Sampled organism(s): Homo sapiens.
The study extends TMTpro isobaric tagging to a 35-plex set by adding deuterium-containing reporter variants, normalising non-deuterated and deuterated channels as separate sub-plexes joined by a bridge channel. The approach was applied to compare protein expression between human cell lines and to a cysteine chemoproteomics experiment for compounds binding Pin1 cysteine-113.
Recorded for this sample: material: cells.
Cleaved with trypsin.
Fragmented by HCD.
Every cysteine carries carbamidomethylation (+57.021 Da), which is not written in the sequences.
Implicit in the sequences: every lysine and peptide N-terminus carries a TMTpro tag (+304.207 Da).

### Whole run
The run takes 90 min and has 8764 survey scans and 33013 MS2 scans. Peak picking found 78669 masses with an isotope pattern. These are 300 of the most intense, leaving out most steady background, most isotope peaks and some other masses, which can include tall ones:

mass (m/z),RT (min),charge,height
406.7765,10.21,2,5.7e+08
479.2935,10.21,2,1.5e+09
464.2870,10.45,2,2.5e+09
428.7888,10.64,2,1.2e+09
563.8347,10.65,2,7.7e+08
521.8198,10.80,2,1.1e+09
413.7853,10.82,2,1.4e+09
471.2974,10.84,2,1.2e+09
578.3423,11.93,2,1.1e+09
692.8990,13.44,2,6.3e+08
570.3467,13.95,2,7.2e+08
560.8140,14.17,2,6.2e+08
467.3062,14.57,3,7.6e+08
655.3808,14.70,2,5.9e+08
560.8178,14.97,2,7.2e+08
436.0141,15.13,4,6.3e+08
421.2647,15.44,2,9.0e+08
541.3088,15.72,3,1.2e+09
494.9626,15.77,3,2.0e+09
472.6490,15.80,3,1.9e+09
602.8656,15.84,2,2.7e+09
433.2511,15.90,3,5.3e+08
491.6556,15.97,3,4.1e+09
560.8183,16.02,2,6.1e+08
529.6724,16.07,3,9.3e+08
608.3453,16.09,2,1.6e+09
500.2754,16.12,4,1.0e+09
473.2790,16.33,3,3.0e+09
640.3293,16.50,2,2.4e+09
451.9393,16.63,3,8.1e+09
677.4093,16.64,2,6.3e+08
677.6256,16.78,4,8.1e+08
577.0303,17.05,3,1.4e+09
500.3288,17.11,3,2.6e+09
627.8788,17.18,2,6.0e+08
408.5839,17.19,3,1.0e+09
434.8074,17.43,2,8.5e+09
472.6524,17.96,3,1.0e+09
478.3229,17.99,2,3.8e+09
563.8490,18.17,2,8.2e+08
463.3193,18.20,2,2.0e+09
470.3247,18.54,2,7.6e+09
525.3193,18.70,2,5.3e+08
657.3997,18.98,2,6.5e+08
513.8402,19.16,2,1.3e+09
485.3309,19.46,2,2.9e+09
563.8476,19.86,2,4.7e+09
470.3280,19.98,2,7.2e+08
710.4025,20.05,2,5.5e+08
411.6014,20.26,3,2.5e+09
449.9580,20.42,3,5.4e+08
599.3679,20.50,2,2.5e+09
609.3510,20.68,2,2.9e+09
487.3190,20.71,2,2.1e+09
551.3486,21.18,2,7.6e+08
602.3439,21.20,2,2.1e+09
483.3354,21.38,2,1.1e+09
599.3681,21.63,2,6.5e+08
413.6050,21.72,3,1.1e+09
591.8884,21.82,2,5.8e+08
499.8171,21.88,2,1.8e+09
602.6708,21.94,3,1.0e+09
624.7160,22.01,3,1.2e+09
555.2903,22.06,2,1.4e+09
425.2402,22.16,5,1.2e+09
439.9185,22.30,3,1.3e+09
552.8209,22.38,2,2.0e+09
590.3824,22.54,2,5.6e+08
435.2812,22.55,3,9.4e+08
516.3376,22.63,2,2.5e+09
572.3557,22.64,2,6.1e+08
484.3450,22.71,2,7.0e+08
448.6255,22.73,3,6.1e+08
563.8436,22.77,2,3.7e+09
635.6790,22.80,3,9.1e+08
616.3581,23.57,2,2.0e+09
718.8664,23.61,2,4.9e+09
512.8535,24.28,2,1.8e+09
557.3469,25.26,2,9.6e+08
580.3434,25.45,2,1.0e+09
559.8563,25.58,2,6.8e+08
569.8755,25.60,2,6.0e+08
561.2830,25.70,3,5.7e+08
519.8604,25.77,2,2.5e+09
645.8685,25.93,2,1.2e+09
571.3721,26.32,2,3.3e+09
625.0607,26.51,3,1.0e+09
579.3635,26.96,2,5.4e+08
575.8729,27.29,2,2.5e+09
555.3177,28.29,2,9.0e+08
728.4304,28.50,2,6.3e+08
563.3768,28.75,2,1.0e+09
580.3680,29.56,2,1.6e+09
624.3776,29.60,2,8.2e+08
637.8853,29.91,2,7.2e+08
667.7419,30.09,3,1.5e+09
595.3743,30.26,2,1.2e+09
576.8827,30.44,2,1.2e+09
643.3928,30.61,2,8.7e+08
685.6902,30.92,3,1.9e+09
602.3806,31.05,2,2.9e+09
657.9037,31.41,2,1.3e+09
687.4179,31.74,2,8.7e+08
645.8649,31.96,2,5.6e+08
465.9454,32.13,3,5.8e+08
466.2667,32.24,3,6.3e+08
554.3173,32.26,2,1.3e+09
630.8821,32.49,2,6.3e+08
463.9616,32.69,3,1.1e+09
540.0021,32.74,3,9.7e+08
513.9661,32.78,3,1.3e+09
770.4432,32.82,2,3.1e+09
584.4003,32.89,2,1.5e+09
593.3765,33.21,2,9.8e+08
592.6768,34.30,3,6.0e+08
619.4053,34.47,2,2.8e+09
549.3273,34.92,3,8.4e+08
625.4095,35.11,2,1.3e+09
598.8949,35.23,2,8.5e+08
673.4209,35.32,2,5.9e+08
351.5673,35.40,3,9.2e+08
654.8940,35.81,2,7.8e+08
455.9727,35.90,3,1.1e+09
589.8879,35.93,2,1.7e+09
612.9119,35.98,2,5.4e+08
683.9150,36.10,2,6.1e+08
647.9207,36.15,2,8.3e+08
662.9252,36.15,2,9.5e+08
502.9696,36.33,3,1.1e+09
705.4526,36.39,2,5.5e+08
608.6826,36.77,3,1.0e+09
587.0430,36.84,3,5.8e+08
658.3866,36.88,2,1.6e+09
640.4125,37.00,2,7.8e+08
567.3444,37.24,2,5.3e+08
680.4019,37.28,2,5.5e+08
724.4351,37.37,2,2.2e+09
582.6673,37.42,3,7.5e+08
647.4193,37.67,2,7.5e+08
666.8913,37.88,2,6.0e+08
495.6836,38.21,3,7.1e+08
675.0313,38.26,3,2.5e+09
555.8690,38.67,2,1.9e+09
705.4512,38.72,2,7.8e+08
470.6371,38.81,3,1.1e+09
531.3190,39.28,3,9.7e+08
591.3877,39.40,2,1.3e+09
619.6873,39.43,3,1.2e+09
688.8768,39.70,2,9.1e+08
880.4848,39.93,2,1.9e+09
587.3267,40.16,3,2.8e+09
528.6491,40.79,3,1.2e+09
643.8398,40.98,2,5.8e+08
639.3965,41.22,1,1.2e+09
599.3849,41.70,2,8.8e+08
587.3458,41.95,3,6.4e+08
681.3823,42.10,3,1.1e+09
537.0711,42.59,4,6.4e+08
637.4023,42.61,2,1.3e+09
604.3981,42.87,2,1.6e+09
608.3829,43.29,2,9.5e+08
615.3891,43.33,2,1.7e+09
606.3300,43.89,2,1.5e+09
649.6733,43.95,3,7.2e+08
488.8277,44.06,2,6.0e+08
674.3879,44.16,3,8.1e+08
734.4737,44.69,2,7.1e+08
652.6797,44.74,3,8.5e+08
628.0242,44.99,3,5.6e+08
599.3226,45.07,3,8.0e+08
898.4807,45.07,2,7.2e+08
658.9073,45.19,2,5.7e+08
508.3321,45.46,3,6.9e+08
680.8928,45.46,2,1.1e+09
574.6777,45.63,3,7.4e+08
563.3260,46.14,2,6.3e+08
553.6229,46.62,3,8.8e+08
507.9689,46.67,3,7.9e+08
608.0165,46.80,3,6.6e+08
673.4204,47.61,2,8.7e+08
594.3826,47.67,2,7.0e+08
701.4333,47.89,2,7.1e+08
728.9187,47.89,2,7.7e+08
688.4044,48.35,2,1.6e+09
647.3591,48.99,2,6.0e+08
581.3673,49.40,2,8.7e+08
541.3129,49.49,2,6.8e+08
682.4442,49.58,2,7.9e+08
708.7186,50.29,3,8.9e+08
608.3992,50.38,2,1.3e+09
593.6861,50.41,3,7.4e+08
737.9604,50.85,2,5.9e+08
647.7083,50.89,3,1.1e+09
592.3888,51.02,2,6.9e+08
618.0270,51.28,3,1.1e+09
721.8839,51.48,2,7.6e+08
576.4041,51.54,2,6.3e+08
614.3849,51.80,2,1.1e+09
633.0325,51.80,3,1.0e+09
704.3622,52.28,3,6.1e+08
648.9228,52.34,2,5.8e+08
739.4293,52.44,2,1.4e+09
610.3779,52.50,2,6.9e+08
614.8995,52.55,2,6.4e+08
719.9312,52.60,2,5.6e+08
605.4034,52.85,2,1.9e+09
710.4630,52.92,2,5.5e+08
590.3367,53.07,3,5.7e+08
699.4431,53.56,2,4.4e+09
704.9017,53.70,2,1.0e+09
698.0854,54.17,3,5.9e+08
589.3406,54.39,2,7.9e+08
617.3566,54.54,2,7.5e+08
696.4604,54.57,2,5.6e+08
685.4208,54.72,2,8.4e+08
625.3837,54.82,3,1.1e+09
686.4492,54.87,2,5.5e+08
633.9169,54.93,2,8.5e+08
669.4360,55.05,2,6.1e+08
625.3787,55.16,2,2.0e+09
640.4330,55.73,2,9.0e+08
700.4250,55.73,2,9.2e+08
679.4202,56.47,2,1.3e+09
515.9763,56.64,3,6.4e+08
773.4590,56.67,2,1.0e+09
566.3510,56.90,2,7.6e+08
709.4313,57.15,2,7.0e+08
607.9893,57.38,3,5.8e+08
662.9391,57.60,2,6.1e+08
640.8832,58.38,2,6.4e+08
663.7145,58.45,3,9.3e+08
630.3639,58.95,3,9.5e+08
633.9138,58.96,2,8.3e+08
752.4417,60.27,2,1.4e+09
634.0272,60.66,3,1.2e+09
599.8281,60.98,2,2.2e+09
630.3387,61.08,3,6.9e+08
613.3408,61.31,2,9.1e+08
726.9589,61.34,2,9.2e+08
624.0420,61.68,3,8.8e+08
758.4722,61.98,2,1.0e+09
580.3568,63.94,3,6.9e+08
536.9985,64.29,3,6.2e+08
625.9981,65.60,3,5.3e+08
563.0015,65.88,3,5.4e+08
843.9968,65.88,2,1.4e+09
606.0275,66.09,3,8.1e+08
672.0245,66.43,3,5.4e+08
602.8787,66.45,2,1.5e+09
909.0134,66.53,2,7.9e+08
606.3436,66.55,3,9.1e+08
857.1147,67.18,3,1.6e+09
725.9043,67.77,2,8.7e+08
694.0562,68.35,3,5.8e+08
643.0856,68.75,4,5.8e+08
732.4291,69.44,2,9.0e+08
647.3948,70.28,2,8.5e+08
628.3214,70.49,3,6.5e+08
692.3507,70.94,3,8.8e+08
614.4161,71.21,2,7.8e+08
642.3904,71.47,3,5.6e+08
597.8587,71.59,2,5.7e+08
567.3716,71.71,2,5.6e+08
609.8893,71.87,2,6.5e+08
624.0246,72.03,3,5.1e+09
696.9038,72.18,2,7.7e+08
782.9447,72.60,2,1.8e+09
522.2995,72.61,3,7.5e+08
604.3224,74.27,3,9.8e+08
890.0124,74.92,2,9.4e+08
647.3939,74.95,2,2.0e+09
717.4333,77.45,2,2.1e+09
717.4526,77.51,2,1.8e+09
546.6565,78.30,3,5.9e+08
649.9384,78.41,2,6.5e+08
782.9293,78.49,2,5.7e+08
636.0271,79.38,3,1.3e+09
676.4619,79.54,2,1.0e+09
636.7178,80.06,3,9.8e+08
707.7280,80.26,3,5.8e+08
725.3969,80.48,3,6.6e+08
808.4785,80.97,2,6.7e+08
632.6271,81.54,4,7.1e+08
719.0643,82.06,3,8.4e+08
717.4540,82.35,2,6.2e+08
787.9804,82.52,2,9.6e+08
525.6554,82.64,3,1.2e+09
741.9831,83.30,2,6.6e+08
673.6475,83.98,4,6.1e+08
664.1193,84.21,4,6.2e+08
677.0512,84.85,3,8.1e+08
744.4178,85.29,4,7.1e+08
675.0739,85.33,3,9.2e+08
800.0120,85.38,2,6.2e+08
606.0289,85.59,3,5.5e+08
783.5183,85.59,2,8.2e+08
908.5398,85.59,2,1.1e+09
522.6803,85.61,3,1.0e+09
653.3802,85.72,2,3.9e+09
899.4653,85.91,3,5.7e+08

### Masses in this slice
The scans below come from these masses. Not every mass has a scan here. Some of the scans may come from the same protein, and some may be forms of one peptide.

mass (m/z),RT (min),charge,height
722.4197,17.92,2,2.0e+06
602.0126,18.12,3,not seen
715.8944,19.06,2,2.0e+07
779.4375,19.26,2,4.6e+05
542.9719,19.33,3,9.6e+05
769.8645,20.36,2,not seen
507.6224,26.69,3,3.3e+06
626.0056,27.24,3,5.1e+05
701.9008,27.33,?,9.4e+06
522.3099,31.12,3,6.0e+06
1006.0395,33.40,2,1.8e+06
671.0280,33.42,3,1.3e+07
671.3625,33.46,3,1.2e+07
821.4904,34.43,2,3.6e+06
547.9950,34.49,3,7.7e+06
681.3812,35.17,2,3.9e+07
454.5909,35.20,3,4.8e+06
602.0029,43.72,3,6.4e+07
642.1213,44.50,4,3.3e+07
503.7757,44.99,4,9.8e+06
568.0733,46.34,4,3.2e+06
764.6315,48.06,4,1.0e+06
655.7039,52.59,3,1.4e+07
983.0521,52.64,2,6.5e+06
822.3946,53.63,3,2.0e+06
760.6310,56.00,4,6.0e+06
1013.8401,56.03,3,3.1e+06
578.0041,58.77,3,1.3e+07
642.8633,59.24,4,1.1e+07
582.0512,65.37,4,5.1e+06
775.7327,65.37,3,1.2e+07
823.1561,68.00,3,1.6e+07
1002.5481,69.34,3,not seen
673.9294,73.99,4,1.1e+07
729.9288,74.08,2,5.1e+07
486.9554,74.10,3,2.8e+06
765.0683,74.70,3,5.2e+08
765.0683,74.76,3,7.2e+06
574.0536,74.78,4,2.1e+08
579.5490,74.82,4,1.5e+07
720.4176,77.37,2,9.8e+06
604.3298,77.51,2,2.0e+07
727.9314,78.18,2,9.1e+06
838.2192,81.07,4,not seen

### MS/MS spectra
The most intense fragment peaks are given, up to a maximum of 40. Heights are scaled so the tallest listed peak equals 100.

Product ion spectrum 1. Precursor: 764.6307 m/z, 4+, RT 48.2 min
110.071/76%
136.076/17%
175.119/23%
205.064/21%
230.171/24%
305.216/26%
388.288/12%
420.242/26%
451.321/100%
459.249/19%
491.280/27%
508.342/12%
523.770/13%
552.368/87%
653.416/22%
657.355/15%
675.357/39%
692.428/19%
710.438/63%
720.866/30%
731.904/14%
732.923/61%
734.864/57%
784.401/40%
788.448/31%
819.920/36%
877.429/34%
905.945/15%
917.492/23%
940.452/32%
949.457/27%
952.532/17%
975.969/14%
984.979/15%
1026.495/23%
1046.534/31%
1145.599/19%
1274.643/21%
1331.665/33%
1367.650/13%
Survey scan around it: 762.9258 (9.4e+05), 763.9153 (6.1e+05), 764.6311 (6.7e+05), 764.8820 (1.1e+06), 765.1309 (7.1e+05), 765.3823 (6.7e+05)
Ion assignments: 451.321 = y1 | 552.368 = y2 | 110.071 = imm(H) | 710.438 = y4 | 734.864 = b11++ | 784.401 = b12++ | 819.920 = b13++ | 877.429 = b14++ | 1331.665 = b10 | 940.452 = b16-H2O++ | 788.448 = b5 | 1046.534 = b7 | 491.280 = b2 | 949.457 = b16++ | 420.242 = b1 | 305.216 = cleaved tag | 917.492 = b6 | 1026.495 = b18-H2O++ | 653.416 = y3 | 205.064 = int. M[Oxidation]G | 1274.643 = b9 | 692.428 = y4-H2O | 1145.599 = b8 | 905.945 = b15++ | 657.355 = b4-H2O | 984.979 = b17++ | 975.969 = b17-H2O++
First choice: DAPSLEEVEGHVADGSATEM[Oxidation]GTTK (confident, 99%)

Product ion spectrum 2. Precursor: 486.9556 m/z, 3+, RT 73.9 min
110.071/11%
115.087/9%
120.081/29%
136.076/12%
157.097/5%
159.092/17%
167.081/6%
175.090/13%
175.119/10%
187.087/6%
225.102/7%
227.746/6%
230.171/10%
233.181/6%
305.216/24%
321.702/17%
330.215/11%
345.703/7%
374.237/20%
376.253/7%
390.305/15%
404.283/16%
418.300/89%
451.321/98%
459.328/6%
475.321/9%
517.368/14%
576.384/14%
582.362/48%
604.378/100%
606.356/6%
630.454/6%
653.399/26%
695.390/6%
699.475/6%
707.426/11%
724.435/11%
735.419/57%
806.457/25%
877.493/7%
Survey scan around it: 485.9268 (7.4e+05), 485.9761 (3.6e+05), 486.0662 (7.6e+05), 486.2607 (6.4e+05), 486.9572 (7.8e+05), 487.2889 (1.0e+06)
Ion assignments: 604.378 = b2 | 451.321 = y1 | 418.300 = b1 | 735.419 = b3 | 582.362 = y2 | 653.399 = y3 | 806.457 = b4 | 305.216 = cleaved tag | 159.092 = imm(W) | 390.305 = a1 | 576.384 = a2 | 707.426 = a3 | 724.435 = y4 | 877.493 = b5
First choice: LWMAAMK (confident, 99%)

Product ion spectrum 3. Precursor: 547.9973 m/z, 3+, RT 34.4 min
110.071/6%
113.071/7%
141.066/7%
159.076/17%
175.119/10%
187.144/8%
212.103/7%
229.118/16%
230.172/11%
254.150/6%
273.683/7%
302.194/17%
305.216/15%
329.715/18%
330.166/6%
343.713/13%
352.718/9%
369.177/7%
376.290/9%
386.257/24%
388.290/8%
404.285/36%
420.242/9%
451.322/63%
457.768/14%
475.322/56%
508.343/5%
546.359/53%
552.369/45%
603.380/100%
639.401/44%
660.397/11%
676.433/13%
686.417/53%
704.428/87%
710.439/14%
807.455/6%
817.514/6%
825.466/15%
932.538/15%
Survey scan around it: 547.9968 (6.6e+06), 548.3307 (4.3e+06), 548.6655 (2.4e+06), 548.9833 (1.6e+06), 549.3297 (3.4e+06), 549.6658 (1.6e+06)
Ion assignments: 603.380 = b4 | 704.428 = b5 | 451.322 = y1 | 475.322 = b2 | 686.417 = b5-H2O | 546.359 = b3 | 552.369 = y2 | 639.401 = y3 | 404.285 = b1 | 159.076 = int. GT | 229.118 = int. LD | 825.466 = y5 | 305.216 = cleaved tag | 932.538 = b7 | 710.439 = y4 | 676.433 = a5 | 376.290 = a1 | 141.066 = int. GT-H2O | 807.455 = y5-H2O | 330.166 = int. TLD | 817.514 = b6
First choice: VAAGTLDASTK (confident, 99%)

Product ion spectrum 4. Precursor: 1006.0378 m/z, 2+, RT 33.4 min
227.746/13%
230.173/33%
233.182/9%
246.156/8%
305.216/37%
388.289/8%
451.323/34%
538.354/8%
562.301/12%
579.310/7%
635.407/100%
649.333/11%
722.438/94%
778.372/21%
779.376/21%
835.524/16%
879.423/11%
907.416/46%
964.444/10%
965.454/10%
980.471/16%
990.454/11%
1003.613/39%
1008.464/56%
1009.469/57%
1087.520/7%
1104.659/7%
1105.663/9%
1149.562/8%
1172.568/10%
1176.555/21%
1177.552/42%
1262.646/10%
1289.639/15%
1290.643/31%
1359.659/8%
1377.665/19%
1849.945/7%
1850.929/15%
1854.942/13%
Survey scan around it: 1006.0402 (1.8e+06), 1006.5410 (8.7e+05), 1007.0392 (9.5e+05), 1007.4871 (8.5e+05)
Ion assignments: 635.407 = y3 | 722.438 = y4 | 1009.469 = b6 iso1 | 1008.464 = b6 | 907.416 = b5 | 1003.613 = y7 | 305.216 = cleaved tag | 451.323 = y1 | 1176.555 = b8 | 779.376 = b4 iso1 | 778.372 = b4 | 980.471 = a6 | 835.524 = y5 | 1289.639 = b9 | 562.301 = b2 | 879.423 = a5 | 990.454 = b6-H2O | 649.333 = b3 | 1105.663 = y8 iso1 | 538.354 = y2 | 1104.659 = y8
First choice: PCSEETPAISPSK (confident, 99%)

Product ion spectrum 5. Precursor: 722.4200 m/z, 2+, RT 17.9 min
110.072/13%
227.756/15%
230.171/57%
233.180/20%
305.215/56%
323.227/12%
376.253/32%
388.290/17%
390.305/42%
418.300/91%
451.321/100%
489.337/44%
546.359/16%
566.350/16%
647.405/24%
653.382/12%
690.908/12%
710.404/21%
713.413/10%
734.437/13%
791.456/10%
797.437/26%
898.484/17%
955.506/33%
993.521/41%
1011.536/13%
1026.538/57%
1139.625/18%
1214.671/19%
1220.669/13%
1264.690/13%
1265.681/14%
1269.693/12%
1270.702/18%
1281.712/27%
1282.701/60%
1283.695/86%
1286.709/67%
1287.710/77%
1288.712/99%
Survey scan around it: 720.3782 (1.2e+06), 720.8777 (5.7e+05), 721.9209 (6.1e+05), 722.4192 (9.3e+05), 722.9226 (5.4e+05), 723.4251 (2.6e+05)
Ion assignments: 451.321 = y1 | 418.300 = b1 | 1026.538 = y8 | 305.215 = cleaved tag | 489.337 = b2 | 390.305 = a1 | 993.521 = b8 | 955.506 = y7 | 797.437 = y5 | 647.405 = b4 | 710.404 = y4 | 898.484 = y6 | 546.359 = b3 | 566.350 = y2 | 734.437 = b5 | 653.382 = y3 | 791.456 = b6 | 713.413 = precursor-H2O++
First choice: LAGTSGSDK (confident, 99%)

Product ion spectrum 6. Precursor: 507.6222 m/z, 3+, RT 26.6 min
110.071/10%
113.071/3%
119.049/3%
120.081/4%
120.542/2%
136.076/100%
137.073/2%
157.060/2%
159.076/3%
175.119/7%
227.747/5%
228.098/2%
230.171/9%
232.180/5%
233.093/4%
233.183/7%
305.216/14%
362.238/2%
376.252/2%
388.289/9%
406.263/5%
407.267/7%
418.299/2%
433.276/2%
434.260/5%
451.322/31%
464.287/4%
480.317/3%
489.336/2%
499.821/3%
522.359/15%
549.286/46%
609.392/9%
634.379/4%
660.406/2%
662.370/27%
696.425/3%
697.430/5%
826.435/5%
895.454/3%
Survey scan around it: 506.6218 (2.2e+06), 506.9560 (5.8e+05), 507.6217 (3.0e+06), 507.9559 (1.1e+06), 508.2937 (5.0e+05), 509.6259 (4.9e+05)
Ion assignments: 136.076 = imm(Y) | 549.286 = b2 | 451.322 = y1 | 662.370 = b3 | 522.359 = y2 | 305.216 = cleaved tag | 609.392 = y3 | 406.263 = a1 | 434.260 = b1 | 634.379 = a3 | 696.425 = y4 | 159.076 = int. SA
First choice: EDIYSSAK (confident, 99%)

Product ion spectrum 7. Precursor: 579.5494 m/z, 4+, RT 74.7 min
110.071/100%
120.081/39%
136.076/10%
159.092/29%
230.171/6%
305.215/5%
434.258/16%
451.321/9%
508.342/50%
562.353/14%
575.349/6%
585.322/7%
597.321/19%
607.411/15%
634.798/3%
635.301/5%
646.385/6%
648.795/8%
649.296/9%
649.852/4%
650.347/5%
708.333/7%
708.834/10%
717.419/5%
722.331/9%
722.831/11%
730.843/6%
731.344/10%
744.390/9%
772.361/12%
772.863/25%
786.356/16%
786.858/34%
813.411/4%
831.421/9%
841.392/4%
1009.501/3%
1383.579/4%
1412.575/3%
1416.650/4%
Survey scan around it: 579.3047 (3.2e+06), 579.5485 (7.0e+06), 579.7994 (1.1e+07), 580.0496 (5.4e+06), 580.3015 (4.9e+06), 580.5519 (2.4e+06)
Ion assignments: 110.071 = imm(H) | 508.342 = y2 | 120.081 = imm(F) | 159.092 = imm(W) | 597.321 = b2 | 434.258 = b1 | 607.411 = y3 | 136.076 = imm(Y) | 451.321 = y1 | 831.421 = b4 | 744.390 = b3 | 305.215 = cleaved tag | 813.411 = b4-H2O
First choice: EYFSWEGAFQHVGK with a sodium ion in place of a proton (+21.982 Da) (unlocalised) (fairly confident, 90%)

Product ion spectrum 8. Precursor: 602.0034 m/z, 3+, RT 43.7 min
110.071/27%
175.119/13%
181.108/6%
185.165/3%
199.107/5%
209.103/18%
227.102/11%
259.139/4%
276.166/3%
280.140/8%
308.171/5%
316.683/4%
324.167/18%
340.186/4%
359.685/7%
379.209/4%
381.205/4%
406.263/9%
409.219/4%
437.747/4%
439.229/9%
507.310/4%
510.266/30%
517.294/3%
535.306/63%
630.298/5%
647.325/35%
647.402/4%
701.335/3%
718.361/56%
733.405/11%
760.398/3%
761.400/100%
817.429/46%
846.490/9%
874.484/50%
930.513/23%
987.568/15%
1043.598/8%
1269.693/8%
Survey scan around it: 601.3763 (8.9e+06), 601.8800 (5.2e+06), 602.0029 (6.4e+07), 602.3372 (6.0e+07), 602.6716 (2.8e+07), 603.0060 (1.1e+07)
Ion assignments: 761.400 = b4 | 535.306 = b2 | 718.361 = y6 | 874.484 = b5 | 817.429 = y7 | 647.325 = y5 | 510.266 = y4 | 110.071 = imm(H) | 930.513 = y8 | 324.167 = y5++ | 209.103 = int. AH | 987.568 = b6 | 175.119 = y1 | 227.102 = int. EP | 733.405 = a4 | 846.490 = a5 | 439.229 = y3 | 406.263 = b1 | 1269.693 = y11 | 1043.598 = y9 | 280.140 = int. AHA | 359.685 = y6++ | 181.108 = int. AH-CO | 308.171 = int. VAH | 199.107 = int. EP-CO | 630.298 = y5-NH3 | 507.310 = a2 | 259.139 = y2-NH3 | 409.219 = y7++ | 340.186 = int. PEL | 379.209 = int. VAHA | 517.294 = b2-H2O | 276.166 = y2 | 701.335 = y6-NH3
First choice: TEPELLVAHAYTR (confident, 99%)

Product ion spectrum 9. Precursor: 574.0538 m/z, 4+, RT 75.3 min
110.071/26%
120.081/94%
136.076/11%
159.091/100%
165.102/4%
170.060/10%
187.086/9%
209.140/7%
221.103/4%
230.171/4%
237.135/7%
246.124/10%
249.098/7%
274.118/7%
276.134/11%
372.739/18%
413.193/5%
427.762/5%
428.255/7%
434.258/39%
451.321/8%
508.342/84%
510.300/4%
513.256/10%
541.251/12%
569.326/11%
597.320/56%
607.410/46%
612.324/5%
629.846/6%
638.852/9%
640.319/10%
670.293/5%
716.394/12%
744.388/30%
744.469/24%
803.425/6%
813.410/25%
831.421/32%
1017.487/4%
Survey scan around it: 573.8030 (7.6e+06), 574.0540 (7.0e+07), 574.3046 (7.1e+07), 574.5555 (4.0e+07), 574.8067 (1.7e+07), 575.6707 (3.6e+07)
Compared with scan 7, this peptide measures about 21.98 Da lighter. The peaks in common include that scan's b1, b2, b3, b4, y1, y2 and y3.
Ion assignments: 159.091 = imm(W) | 120.081 = imm(F) | 508.342 = y2 | 597.320 = b2 | 607.410 = y3 | 434.258 = b1 | 831.421 = b4 | 744.388 = b3 | 110.071 = imm(H) | 813.410 = b4-H2O | 744.469 = y4 | 372.739 = y4++ | 716.394 = a3 | 136.076 = imm(Y) | 276.134 = int. FQ | 569.326 = a2 | 246.124 = int. SW-CO | 638.852 = y9++ | 451.321 = y1 | 209.140 = int. HV-CO | 274.118 = int. SW | 237.135 = int. HV | 428.255 = y5-NH3++ | 629.846 = y9-H2O++ | 803.425 = a4 | 413.193 = int. FQH | 510.300 = y6++
First choice: EYFSWEGAFQHVGK (confident, 99%)

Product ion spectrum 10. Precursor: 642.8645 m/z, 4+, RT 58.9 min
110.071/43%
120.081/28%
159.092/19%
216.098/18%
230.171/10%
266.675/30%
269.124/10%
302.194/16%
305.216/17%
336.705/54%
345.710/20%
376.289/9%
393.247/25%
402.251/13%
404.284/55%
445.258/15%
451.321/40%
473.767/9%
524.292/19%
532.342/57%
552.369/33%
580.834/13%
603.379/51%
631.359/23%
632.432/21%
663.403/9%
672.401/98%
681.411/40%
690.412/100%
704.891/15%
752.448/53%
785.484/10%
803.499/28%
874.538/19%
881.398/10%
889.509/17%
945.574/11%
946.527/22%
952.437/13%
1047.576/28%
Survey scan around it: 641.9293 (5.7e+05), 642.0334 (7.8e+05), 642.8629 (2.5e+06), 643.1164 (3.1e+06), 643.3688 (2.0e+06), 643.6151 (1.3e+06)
Ion assignments: 690.412 = b4 | 672.401 = b4-H2O | 532.342 = b2 | 404.284 = b1 | 752.448 = y4 | 603.379 = b3 | 110.071 = imm(H) | 451.321 = y1 | 681.411 = y3 | 552.369 = y2 | 120.081 = imm(F) | 803.499 = b5 | 1047.576 = y7 | 631.359 = y9++ | 946.527 = y6 | 874.538 = b6 | 524.292 = y7++ | 216.098 = int. NT | 305.216 = cleaved tag | 889.509 = y5 | 704.891 = y10++ | 445.258 = y5++ | 580.834 = y8++ | 945.574 = b7 | 785.484 = b5-H2O | 663.403 = y3-H2O | 376.289 = a1 | 473.767 = y6++
First choice: VQASLAANTFTITGHAETK (confident, 99%)

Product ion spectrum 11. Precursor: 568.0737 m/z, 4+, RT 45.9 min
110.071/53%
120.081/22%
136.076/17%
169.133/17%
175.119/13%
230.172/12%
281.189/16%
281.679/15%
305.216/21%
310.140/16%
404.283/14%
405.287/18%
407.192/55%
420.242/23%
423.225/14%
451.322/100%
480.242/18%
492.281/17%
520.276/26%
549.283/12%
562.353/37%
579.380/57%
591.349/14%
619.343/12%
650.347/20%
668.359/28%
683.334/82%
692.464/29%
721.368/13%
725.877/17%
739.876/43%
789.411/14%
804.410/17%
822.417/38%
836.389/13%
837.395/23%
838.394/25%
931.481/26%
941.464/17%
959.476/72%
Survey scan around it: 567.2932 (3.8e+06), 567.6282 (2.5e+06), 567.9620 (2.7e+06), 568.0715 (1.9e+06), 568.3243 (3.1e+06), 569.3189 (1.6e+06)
Ion assignments: 451.322 = y1 | 683.334 = b10++ | 959.476 = b6 | 579.380 = y2 | 407.192 = int. PPPD | 110.071 = imm(H) | 739.876 = b11++ | 822.417 = b5 | 562.353 = y2-NH3 | 692.464 = y3 | 931.481 = a6 | 520.276 = int. PPPDL | 305.216 = cleaved tag | 480.242 = b6++ | 941.464 = b6-H2O | 804.410 = b5-H2O | 310.140 = int. PPD | 281.679 = y2-NH3++ | 789.411 = b12++ | 423.225 = int. PPDL | 721.368 = b4 | 619.343 = int. PPPDLV | 549.283 = b2
First choice: EDATTHPPPDLVLQK (confident, 98%)

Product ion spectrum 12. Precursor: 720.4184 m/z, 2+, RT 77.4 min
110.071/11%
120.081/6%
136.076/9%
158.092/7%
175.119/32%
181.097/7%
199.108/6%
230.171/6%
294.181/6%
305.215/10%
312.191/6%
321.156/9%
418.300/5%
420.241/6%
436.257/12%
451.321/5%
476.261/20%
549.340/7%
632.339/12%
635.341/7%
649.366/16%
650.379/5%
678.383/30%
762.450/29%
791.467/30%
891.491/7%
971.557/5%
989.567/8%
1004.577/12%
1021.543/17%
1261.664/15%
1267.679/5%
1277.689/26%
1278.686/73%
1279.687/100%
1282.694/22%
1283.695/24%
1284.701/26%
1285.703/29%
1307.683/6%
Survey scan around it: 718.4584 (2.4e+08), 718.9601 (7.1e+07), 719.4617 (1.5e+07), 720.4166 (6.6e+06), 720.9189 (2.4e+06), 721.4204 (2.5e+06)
Ion assignments: 175.119 = y1 | 678.383 = b3 | 791.467 = b4 | 762.450 = y6 | 649.366 = y5 | 1004.577 = y8 | 436.257 = b1 | 632.339 = y5-NH3 | 305.215 = cleaved tag | 136.076 = imm(Y) | 321.156 = y2-NH3 | 989.567 = b6 | 549.340 = b2 | 891.491 = y7 | 158.092 = y1-NH3 | 294.181 = int. LPT-H2O | 312.191 = int. LPT | 971.557 = b6-H2O | 650.379 = a3
First choice: MLELPTIYR (confident, 99%)

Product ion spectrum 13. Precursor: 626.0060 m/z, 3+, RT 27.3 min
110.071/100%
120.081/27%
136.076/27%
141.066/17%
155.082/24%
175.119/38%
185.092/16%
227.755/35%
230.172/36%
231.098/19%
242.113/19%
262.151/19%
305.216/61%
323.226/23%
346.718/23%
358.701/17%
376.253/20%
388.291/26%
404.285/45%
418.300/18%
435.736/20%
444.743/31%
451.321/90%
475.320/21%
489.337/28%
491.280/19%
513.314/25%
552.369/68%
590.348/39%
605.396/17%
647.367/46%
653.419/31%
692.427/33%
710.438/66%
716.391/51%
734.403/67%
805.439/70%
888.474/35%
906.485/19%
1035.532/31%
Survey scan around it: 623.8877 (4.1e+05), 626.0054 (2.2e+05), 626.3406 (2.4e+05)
Against scan 1, this peptide measures about 1179.50 Da lighter. The peaks in common include scan 1's y1, y2, y3 and y4.
Ion assignments: 451.321 = y1 | 805.439 = b6 | 552.369 = y2 | 734.403 = b5 | 710.438 = y4 | 305.216 = cleaved tag | 716.391 = b5-H2O | 647.367 = b4 | 404.285 = b1 | 590.348 = b3 | 888.474 = b7-H2O | 692.427 = y4-H2O | 1035.532 = b8 | 653.419 = y3 | 346.718 = y4-H2O++ | 475.320 = b2 | 231.098 = int. TE | 906.485 = b7
First choice: VADGSATEMGTTK (confident, 99%)

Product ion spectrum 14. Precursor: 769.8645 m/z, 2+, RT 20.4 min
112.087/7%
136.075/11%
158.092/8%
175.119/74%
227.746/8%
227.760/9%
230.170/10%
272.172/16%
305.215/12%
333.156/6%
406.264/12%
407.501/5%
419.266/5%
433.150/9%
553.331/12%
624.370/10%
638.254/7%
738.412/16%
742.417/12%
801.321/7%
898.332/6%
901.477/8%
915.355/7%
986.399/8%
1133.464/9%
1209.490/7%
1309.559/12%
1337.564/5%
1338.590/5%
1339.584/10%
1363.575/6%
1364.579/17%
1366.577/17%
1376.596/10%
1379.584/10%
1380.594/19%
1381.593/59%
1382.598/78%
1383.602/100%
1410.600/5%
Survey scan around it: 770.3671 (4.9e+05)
Ion assignments: 175.119 = y1 | 738.412 = b4 | 305.215 = cleaved tag | 406.264 = b1 | 553.331 = b2 | 136.075 = imm(Y) | 624.370 = b3 | 433.150 = y3-NH3 | 1133.464 = y9 | 901.477 = b5 | 986.399 = y8 | 158.092 = y1-NH3 | 112.087 = imm(R-NH3) | 915.355 = y7 | 638.254 = y5 | 801.321 = y6 | 898.332 = y7-NH3 | 333.156 = int. FAN
First choice: TFANYSTCDR (confident, 99%)

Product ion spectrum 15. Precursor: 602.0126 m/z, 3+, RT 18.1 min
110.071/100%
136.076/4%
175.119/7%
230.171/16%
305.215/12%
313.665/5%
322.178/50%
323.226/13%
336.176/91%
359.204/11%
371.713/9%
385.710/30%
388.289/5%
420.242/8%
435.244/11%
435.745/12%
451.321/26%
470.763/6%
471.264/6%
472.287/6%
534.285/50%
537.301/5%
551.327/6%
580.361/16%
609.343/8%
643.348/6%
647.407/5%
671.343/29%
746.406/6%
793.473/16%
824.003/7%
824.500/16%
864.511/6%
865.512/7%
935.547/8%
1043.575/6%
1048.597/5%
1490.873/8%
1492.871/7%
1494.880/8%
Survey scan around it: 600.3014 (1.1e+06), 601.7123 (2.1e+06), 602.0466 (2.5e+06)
Ion assignments: 110.071 = imm(H) | 336.176 = b3++ | 534.285 = b2 | 385.710 = b4++ | 671.343 = b3 | 451.321 = y1 | 580.361 = y2 | 793.473 = y5 | 305.215 = cleaved tag | 435.745 = b5++ iso1 | 435.244 = b5++ | 935.547 = y7 | 420.242 = b1 | 643.348 = a3 | 471.264 = b6++ iso1 | 864.511 = y6 | 470.763 = b6++
First choice: DNHVVAAGGVEK (confident, 99%)

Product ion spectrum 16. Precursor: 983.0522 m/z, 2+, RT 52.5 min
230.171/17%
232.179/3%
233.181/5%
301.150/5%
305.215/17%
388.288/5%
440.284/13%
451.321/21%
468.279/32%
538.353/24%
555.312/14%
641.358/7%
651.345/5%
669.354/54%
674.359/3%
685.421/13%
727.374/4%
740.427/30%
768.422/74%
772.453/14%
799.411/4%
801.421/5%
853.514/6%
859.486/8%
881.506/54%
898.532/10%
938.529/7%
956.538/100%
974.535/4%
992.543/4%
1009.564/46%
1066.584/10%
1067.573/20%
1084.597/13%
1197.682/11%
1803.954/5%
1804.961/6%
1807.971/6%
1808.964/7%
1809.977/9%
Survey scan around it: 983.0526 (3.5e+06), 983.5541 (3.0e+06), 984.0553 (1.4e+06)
Ion assignments: 956.538 = y6 | 768.422 = b4 | 669.354 = b3 | 881.506 = b5 | 1009.564 = b6 | 468.279 = b1 | 740.427 = a4 | 538.353 = y2 | 451.321 = y1 | 1067.573 = y7-NH3 | 305.215 = cleaved tag | 772.453 = y4 | 555.312 = b2 | 685.421 = y3 | 440.284 = a1 | 1084.597 = y7 | 1197.682 = y8 | 1066.584 = y7-H2O | 859.486 = y5 | 641.358 = a3 | 938.529 = y6-H2O | 853.514 = a5 | 301.150 = int. SNV | 651.345 = b3-H2O | 992.543 = b6-NH3 | 974.535 = precursor-NH3++
First choice: YSNVIQPSSFSK (confident, 99%)

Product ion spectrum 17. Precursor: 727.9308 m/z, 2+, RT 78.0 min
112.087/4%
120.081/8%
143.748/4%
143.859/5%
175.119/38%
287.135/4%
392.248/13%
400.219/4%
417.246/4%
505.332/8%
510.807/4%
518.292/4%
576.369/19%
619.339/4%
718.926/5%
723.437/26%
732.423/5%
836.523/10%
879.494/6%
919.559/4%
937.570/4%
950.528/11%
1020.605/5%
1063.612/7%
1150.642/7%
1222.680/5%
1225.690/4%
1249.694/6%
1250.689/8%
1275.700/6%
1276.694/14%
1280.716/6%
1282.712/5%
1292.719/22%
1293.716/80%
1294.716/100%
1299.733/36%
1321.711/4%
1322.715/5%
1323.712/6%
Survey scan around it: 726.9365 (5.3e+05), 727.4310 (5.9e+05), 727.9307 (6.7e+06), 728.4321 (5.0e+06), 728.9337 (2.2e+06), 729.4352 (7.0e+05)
Ion assignments: 175.119 = y1 | 723.437 = b4 | 576.369 = b3 | 392.248 = b1 | 950.528 = y8 | 836.523 = b5 | 120.081 = imm(F) | 505.332 = b2 | 1063.612 = y9 | 879.494 = y7 | 1020.605 = b7-H2O | 718.926 = precursor-H2O++ | 732.423 = y6 | 619.339 = y5 | 287.135 = y2-NH3 | 417.246 = y3 | 919.559 = b6-H2O | 937.570 = b6 | 400.219 = y3-NH3 | 518.292 = y4 | 112.087 = imm(R-NH3)
First choice: SIAFLTTLER (confident, 99%)

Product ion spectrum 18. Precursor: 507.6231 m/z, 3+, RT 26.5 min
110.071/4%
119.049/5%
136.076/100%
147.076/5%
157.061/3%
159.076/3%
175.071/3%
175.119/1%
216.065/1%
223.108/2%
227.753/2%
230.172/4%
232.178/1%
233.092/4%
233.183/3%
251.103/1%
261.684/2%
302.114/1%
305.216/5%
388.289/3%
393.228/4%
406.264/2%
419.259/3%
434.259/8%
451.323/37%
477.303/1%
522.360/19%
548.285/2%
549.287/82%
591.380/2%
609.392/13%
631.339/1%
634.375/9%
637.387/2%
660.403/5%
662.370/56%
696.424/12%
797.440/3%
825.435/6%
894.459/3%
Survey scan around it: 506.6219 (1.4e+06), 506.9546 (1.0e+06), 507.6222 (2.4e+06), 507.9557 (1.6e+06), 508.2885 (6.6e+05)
Same precursor as scan 6 and at about the same time. Shared peaks include that scan's b1, b2, b3, y1, y2, y3 and y4.
Ion assignments: 136.076 = imm(Y) | 549.287 = b2 | 662.370 = b3 | 451.323 = y1 | 522.360 = y2 | 609.392 = y3 | 696.424 = y4 | 634.375 = a3 | 434.259 = b1 | 825.435 = b4 | 305.216 = cleaved tag | 147.076 = int. SS-CO | 233.092 = int. YS-H2O | 157.061 = int. SS-H2O | 894.459 = b5-H2O | 175.071 = int. SS | 159.076 = int. SA | 797.440 = a4 | 223.108 = int. YS-CO | 406.264 = a1 | 591.380 = y3-H2O | 261.684 = y2++ | 251.103 = int. YS
First choice: EDIYSSAK (confident, 99%)

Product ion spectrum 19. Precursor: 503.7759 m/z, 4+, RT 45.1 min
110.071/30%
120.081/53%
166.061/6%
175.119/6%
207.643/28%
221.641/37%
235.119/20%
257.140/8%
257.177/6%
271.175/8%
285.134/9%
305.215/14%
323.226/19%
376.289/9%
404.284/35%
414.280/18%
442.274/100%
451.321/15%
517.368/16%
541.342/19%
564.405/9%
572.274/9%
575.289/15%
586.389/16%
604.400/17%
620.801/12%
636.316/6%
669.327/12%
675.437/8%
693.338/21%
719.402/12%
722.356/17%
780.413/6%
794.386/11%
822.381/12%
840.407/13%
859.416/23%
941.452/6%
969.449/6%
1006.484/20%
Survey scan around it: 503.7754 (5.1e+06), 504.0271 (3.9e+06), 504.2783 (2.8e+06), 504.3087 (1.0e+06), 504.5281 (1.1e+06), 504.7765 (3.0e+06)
Ion assignments: 120.081 = imm(F) | 404.284 = b1 | 110.071 = imm(H) | 859.416 = y7 | 235.119 = int. PH | 1006.484 = y8 | 604.400 = b3 | 722.356 = y6 | 586.389 = b3-H2O | 517.368 = b2 | 575.289 = y5 | 305.215 = cleaved tag | 620.801 = y10++ | 669.327 = y11++ | 719.402 = b10++ | 572.274 = y9++ | 376.289 = a1 | 285.134 = int. HF | 675.437 = b4 | 257.140 = int. HF-CO | 175.119 = y1
First choice: VLSAPPHFHFGQTNR (confident, 99%)

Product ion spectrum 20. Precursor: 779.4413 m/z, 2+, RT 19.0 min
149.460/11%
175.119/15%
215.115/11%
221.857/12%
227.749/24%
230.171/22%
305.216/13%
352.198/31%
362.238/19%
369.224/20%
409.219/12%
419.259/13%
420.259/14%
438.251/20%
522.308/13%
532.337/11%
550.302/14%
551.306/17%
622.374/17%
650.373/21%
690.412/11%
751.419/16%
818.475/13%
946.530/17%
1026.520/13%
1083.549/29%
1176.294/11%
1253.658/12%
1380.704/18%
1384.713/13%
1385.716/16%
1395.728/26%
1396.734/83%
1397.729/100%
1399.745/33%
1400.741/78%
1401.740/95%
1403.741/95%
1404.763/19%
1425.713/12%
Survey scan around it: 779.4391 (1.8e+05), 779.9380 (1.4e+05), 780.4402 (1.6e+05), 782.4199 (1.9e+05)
Ion assignments: 352.198 = y3-NH3 | 1083.549 = y12 | 369.224 = y3 | 362.238 = b1 | 946.530 = b8 | 175.119 = y1 | 305.216 = cleaved tag | 818.475 = b6 | 1026.520 = y11 | 409.219 = y4-NH3 | 532.337 = b3 | 690.412 = b5
First choice: GLGTGQGAVSGPPR (confident, 99%)

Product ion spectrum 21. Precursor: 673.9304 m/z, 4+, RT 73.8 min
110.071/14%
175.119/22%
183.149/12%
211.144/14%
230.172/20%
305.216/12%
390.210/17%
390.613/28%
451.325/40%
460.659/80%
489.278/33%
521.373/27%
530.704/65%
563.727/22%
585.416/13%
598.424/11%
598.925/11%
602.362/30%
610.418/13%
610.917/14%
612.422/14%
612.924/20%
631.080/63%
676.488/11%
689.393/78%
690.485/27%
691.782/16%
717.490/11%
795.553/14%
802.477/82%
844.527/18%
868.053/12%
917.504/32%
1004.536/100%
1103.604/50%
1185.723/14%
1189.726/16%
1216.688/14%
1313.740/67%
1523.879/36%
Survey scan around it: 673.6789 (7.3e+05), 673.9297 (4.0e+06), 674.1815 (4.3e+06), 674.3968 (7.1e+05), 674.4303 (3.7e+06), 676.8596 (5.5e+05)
Ion assignments: 1004.536 = y9 | 802.477 = y7 | 460.659 = b4+++ | 689.393 = y6 | 1313.740 = y12 | 530.704 = b6+++ | 631.080 = b9+++ | 1103.604 = y10 | 1523.879 = y14 | 489.278 = y4 | 917.504 = y8 | 602.362 = y5 | 390.613 = b2+++ | 690.485 = b4++ | 563.727 = b7+++ | 175.119 = y1 | 390.210 = y3 | 1216.688 = y11 | 795.553 = b6++ | 211.144 = int. PL | 585.416 = b2++ | 183.149 = int. PL-CO | 305.216 = cleaved tag
First choice: KKPLPLVSDLSLVQSR (confident, 99%)

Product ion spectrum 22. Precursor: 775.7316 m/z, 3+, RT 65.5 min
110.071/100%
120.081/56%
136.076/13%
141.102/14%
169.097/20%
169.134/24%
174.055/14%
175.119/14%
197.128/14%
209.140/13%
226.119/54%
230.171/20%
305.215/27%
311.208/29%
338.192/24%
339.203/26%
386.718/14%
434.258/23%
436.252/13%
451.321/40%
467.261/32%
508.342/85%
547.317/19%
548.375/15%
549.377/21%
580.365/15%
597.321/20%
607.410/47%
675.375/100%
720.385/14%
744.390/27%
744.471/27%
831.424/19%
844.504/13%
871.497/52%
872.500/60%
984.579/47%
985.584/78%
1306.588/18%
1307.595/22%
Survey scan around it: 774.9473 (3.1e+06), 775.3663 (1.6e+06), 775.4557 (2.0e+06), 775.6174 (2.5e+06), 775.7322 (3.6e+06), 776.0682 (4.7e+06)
Relative to scan 9, the neutral mass is about 31.99 Da heavier. Shared peaks include scan 9's b1, b2, b3, b4, y1, y2, y3 and y4.
Ion assignments: 110.071 = imm(H) | 508.342 = y2 | 120.081 = imm(F) | 607.410 = y3 | 451.321 = y1 | 744.390 = b3 | 305.215 = cleaved tag | 744.471 = y4 | 434.258 = b1 | 1307.595 = b8 iso1 | 597.321 = b2 | 831.424 = b4 | 1306.588 = b8 | 136.076 = imm(Y)
First choice: EYFSW[Dioxidation]EGAFQHVGK (fairly confident, 85%)

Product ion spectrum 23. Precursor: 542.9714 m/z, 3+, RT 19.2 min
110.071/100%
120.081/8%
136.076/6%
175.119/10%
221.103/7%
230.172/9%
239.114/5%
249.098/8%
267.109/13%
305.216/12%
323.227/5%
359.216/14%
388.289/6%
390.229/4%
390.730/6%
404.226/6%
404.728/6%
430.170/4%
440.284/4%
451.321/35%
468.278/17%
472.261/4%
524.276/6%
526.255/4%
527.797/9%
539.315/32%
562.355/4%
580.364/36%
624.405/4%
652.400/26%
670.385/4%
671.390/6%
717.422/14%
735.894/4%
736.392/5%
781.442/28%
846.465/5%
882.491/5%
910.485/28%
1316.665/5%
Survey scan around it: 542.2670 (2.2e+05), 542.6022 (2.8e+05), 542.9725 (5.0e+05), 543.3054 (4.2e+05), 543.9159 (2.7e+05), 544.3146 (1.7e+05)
Ion assignments: 110.071 = imm(H) | 580.364 = y2 | 451.321 = y1 | 539.315 = b2 | 910.485 = b5 | 781.442 = b4 | 652.400 = b3 | 468.278 = b1 | 717.422 = y3 | 359.216 = y3++ | 267.109 = int. EH | 305.216 = cleaved tag | 249.098 = int. EH-H2O | 524.276 = b6++ | 136.076 = imm(Y) | 239.114 = int. EH-CO | 846.465 = y4 | 882.491 = a5 | 562.355 = y2-H2O | 624.405 = a3 | 440.284 = a1
First choice: YALEEHEK (confident, 99%)

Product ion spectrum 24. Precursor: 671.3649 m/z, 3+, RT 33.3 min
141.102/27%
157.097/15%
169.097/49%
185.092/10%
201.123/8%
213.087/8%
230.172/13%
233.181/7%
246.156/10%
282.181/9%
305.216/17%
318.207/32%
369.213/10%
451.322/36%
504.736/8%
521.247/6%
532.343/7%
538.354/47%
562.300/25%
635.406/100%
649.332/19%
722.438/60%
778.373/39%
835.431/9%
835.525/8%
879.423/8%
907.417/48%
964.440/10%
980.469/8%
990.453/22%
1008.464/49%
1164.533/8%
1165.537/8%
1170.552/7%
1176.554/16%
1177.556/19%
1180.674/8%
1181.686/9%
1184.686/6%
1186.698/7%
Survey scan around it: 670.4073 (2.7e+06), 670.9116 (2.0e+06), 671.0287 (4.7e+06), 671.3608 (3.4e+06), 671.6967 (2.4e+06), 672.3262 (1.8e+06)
Ion assignments: 635.406 = y3 | 722.438 = y4 | 1008.464 = b6 | 169.097 = int. PA | 907.417 = b5 | 538.354 = y2 | 778.373 = b4 | 451.322 = y1 | 318.207 = y3++ | 141.102 = int. PA-CO | 562.300 = b2 | 990.453 = b6-H2O | 1177.556 = b8 iso1 | 649.332 = b3 | 305.216 = cleaved tag | 1176.554 = b8 | 157.097 = int. SP-CO | 369.213 = int. PAIS | 185.092 = int. SP | 282.181 = int. PAI | 835.525 = y5 | 980.469 = a6 | 201.123 = int. IS | 879.423 = a5
First choice: PCSEETPAISPSK via the M+1 peak (confident, 99%)

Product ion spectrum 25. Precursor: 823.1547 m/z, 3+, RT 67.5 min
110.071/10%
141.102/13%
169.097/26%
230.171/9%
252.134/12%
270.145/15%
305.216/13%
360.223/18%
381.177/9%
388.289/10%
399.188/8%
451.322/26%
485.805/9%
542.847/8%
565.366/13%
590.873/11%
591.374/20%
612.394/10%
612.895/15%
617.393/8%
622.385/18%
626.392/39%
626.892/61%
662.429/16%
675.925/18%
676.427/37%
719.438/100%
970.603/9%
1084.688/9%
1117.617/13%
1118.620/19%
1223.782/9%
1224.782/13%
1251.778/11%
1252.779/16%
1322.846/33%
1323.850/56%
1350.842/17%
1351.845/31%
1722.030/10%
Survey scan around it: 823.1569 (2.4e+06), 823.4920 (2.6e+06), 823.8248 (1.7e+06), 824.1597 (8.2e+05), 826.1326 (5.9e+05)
Ion assignments: 719.438 = y4 | 626.392 = b9++ | 1322.846 = a10 | 451.322 = y1 | 1118.620 = y8 iso1 | 622.385 = y3 | 360.223 = y4++ | 675.925 = b10++ | 1350.842 = b10 | 1252.779 = b9 iso1 | 270.145 = int. PAT | 1117.617 = y8 | 1224.782 = a9 iso1 | 565.366 = y2 | 305.216 = cleaved tag | 252.134 = int. PAT-H2O | 1251.778 = b9 | 590.873 = b8++ | 970.603 = b6 | 485.805 = b6++ | 1223.782 = a9 | 399.188 = int. PATE | 617.393 = b9-H2O++
First choice: GLRPLELPAVPATEPGNK (fairly confident, 90%)

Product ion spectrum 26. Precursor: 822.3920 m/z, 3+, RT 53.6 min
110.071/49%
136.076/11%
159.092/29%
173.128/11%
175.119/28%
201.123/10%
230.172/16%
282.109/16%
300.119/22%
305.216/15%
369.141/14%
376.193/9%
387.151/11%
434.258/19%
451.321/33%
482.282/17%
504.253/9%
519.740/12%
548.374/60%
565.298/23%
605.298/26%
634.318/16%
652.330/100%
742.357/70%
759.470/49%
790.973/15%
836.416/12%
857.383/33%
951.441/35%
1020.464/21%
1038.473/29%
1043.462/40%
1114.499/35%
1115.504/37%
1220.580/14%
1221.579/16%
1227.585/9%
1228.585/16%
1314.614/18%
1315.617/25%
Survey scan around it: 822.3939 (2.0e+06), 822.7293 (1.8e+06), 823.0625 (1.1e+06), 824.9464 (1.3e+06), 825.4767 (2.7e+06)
Ion assignments: 652.330 = b3 | 742.357 = y6 | 110.071 = imm(H) | 1043.462 = y8 | 1115.504 = y9 iso1 | 951.441 = b6 | 1114.499 = y9 | 857.383 = y7 | 1038.473 = b7 | 159.092 = imm(W) | 175.119 = y1 | 605.298 = y5 | 1315.617 = y11 iso1 | 565.298 = b2 | 300.119 = int. PSD | 1020.464 = b7-H2O | 434.258 = b1 | 1314.614 = y11 | 634.318 = b3-H2O | 282.109 = int. PSD-H2O | 1221.579 = b9-H2O iso1 | 305.216 = cleaved tag | 1220.580 = b9-H2O | 836.416 = b5 | 173.128 = int. SL-CO | 387.151 = int. SPSD | 201.123 = int. SL | 504.253 = y4 | 376.193 = y3 | 1227.585 = y10
First choice: EMSPSDSLSLAWDHTQNSR (confident, 99%)

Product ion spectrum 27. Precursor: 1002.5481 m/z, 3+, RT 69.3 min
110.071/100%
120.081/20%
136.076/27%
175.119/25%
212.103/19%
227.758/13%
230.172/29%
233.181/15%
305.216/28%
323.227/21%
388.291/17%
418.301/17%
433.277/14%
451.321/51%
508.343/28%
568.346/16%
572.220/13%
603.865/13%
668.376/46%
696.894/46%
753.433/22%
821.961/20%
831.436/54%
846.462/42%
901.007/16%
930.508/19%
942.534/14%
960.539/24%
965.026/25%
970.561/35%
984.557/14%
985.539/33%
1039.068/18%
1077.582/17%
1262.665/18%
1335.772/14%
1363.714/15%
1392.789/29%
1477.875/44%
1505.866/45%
Ion assignments: 110.071 = imm(H) | 831.436 = y4 | 451.321 = y1 | 668.376 = y3 | 696.894 = b10++ | 1505.866 = b11 | 1477.875 = a11 | 1392.789 = b10 | 508.343 = y2 | 305.216 = cleaved tag | 136.076 = imm(Y) | 965.026 = b15++ | 753.433 = b11++ | 821.961 = b12++ | 120.081 = imm(F) | 930.508 = y5 | 1262.665 = y8 | 1077.582 = y6 | 568.346 = b7++ | 901.007 = b14++ | 1363.714 = y9 | 1335.772 = b9 | 603.865 = b8++
First choice: RTELFIAAEGIHTGQFVYCGK (confident, 99%)

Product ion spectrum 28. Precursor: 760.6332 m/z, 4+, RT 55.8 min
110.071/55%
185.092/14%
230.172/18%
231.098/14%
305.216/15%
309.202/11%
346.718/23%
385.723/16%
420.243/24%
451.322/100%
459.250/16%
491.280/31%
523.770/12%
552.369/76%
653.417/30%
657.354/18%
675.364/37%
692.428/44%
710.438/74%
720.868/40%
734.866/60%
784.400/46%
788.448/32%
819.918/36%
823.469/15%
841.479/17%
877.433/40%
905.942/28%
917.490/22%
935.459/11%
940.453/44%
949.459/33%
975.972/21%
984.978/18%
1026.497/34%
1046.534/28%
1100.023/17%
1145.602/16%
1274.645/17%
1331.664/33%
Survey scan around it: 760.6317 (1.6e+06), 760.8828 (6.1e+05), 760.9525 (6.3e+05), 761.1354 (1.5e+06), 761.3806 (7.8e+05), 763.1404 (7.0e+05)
Against scan 1, this peptide measures about 15.99 Da lighter. The peaks in common include that scan's b14++, b15++, b16++, b17++, y1, y2, y3 and y4.
Ion assignments: 451.322 = y1 | 552.369 = y2 | 710.438 = y4 | 734.866 = b11++ | 110.071 = imm(H) | 784.400 = b12++ | 692.428 = y4-H2O | 940.453 = b16-H2O++ | 877.433 = b14++ | 675.364 = b4 | 819.918 = b13++ | 1026.497 = b18-H2O++ | 949.459 = b16++ | 1331.664 = b10 | 788.448 = b5 | 491.280 = b2 | 653.417 = y3 | 1046.534 = b7 | 905.942 = b15++ | 420.243 = b1 | 346.718 = y4-H2O++ | 917.490 = b6 | 975.972 = b17-H2O++ | 984.978 = b17++ | 657.354 = b4-H2O | 1274.645 = b9 | 1100.023 = b19++ | 841.479 = y5 | 1145.602 = b8 | 823.469 = y5-H2O | 305.216 = cleaved tag | 231.098 = int. TE | 185.092 = int. PS
First choice: DAPSLEEVEGHVADGSATEMGTTK (confident, 99%)

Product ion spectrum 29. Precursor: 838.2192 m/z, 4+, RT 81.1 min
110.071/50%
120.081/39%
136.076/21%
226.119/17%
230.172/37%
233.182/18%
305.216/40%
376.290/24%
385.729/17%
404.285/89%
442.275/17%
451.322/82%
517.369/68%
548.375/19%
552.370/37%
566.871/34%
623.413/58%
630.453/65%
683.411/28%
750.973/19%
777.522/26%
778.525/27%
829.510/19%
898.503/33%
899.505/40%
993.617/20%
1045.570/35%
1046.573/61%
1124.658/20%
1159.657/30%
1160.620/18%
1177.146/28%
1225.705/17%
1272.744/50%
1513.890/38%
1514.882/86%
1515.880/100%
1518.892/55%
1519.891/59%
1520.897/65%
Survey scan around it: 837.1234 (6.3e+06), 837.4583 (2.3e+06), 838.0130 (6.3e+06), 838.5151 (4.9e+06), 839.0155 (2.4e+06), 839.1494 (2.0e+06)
Ion assignments: 451.322 = y1 | 623.413 = b6++ | 305.216 = cleaved tag | 120.081 = imm(F) | 566.871 = b5++ | 750.973 = b9++
First choice: KAPLNIPGTPVLEDFPQNDDEK (tentative, 60%)

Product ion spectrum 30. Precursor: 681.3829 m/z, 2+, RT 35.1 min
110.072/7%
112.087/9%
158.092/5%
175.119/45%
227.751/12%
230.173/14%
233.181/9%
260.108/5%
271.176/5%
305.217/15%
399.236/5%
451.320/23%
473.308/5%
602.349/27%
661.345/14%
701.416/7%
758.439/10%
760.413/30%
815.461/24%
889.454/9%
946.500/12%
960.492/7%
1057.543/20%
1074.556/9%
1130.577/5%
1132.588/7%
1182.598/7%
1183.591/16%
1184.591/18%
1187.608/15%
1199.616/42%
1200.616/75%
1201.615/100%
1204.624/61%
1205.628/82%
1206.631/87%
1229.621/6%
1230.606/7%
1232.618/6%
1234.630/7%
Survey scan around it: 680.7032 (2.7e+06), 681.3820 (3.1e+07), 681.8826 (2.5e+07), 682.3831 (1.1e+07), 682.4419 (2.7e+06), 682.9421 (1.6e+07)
Ion assignments: 175.119 = y1 | 760.413 = y7 | 602.349 = b3 | 815.461 = b6 | 305.217 = cleaved tag | 661.345 = y6 | 946.500 = b7 | 758.439 = b5 | 889.454 = y8 | 112.087 = imm(R-NH3) | 1074.556 = b8 | 701.416 = b4 | 960.492 = y9 | 473.308 = b2 | 158.092 = y1-NH3 | 271.176 = y2-NH3 | 399.236 = y3-NH3
First choice: PAEVGGMQLR (confident, 99%)

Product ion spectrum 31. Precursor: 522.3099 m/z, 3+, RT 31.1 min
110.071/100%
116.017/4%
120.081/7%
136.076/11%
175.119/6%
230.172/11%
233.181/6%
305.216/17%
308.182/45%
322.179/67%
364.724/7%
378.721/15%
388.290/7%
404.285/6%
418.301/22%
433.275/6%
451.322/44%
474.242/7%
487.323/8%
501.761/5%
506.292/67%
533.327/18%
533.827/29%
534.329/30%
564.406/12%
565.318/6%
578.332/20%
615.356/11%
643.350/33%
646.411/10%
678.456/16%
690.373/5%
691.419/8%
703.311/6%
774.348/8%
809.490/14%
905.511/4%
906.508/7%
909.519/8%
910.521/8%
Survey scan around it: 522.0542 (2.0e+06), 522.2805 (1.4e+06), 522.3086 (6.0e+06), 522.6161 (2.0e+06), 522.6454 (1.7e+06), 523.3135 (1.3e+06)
Ion assignments: 110.071 = imm(H) | 322.179 = b4++ | 506.292 = b3 | 451.322 = y1 | 643.350 = b4 | 305.216 = cleaved tag | 678.456 = y3 | 378.721 = b5++ | 809.490 = y4 | 564.406 = y2 | 615.356 = a4
First choice: SGGHLMNLK (confident, 99%)

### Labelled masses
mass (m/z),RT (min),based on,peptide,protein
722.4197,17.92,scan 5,LAGTSGSDK,THYN1
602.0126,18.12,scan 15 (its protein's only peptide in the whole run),DNHVVAAGGVEK,QPRT (rests on one peptide)
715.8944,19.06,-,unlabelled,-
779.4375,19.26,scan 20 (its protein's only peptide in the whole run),GLGTGQGAVSGPPR,MEN1 (rests on one peptide)
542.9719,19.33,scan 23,YALEEHEK,UNC13B
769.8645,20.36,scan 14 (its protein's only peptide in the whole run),TFANYSTCDR,SARM1 (rests on one peptide)
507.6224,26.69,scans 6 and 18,EDIYSSAK,HSD17B11
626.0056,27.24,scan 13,VADGSATEMGTTK,NCAPH
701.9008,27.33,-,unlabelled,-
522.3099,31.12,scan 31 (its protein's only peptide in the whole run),SGGHLMNLK,MED1 (rests on one peptide)
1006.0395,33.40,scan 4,PCSEETPAISPSK,a variant or close relative of DUT
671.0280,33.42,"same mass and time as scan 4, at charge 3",PCSEETPAISPSK,a variant or close relative of DUT
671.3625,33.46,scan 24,PCSEETPAISPSK via the M+1 peak,a variant or close relative of DUT
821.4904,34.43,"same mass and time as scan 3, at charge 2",VAAGTLDASTK,NCAPH
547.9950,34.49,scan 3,VAAGTLDASTK,NCAPH
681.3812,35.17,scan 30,PAEVGGMQLR,DUT
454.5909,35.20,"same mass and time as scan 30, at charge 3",PAEVGGMQLR,DUT
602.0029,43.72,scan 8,TEPELLVAHAYTR,HMOX1
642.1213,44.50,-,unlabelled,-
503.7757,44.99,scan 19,VLSAPPHFHFGQTNR,EEF1G
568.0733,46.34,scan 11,EDATTHPPPDLVLQK,UNC13B
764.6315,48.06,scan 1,DAPSLEEVEGHVADGSATEM[Oxidation]GTTK,NCAPH
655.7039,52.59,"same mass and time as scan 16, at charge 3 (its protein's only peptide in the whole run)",YSNVIQPSSFSK,NUP42 (rests on one peptide)
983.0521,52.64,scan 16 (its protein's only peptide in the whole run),YSNVIQPSSFSK,NUP42 (rests on one peptide)
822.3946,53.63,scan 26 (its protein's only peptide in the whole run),EMSPSDSLSLAWDHTQNSR,AP5Z1 (rests on one peptide)
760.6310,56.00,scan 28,DAPSLEEVEGHVADGSATEMGTTK,NCAPH
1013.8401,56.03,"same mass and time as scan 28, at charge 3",DAPSLEEVEGHVADGSATEMGTTK,NCAPH
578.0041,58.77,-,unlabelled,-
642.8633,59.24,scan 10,VQASLAANTFTITGHAETK,BTF3
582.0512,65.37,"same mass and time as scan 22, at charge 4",EYFSW[Dioxidation]EGAFQHVGK,EEF1G
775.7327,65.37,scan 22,EYFSW[Dioxidation]EGAFQHVGK,EEF1G
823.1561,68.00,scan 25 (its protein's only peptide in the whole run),GLRPLELPAVPATEPGNK,SPINDOC (rests on one peptide)
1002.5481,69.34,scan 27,RTELFIAAEGIHTGQFVYCGK,RPL8
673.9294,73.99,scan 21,KKPLPLVSDLSLVQSR,UNC13B
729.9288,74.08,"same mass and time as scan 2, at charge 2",LWMAAMK,GSTO1
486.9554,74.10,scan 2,LWMAAMK,GSTO1
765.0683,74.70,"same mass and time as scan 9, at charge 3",EYFSWEGAFQHVGK,EEF1G
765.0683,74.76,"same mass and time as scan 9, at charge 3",EYFSWEGAFQHVGK,EEF1G
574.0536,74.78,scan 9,EYFSWEGAFQHVGK,EEF1G
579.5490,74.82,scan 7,EYFSWEGAFQHVGK + a sodium ion in place of a proton (+21.982 Da) (site open),EEF1G
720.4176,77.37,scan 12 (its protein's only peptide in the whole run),MLELPTIYR,STN1 (rests on one peptide)
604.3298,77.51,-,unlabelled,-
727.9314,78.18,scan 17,SIAFLTTLER,HSD17B11
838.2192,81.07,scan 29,KAPLNIPGTPVLEDFPQNDDEK (uncertain),"NCAPH, if the peptide is right"

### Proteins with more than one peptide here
- Scans 1, 3, 13 and 28: 3 peptides of Condensin complex subunit 2 (NCAPH, Q15003). These scans cover residues 153-163 and 186-209 of its 741 residues. Scan 29 may belong here too.
- Scans 4, 24 and 30: 2 peptides of Deoxyuridine 5'-triphosphate nucleotidohydrolase, mitochondrial (DUT, P33316) or of its close relatives.
- Scans 6, 17 and 18: 2 peptides of Estradiol 17-beta-dehydrogenase 11 (HSD17B11, Q8NBQ5). These scans cover residues 98-105 and 262-271 of its 300 residues.
- Scans 7, 9, 19 and 22: 2 peptides of Elongation factor 1-gamma (EEF1G, P26641). These scans cover residues 31-45 and 415-428 of its 437 residues.
- Scans 11, 21 and 23: 3 peptides of Protein unc-13 homolog B (UNC13B, O14795). These scans cover residues 336-350, 422-437 and 1017-1024 of its 1591 residues.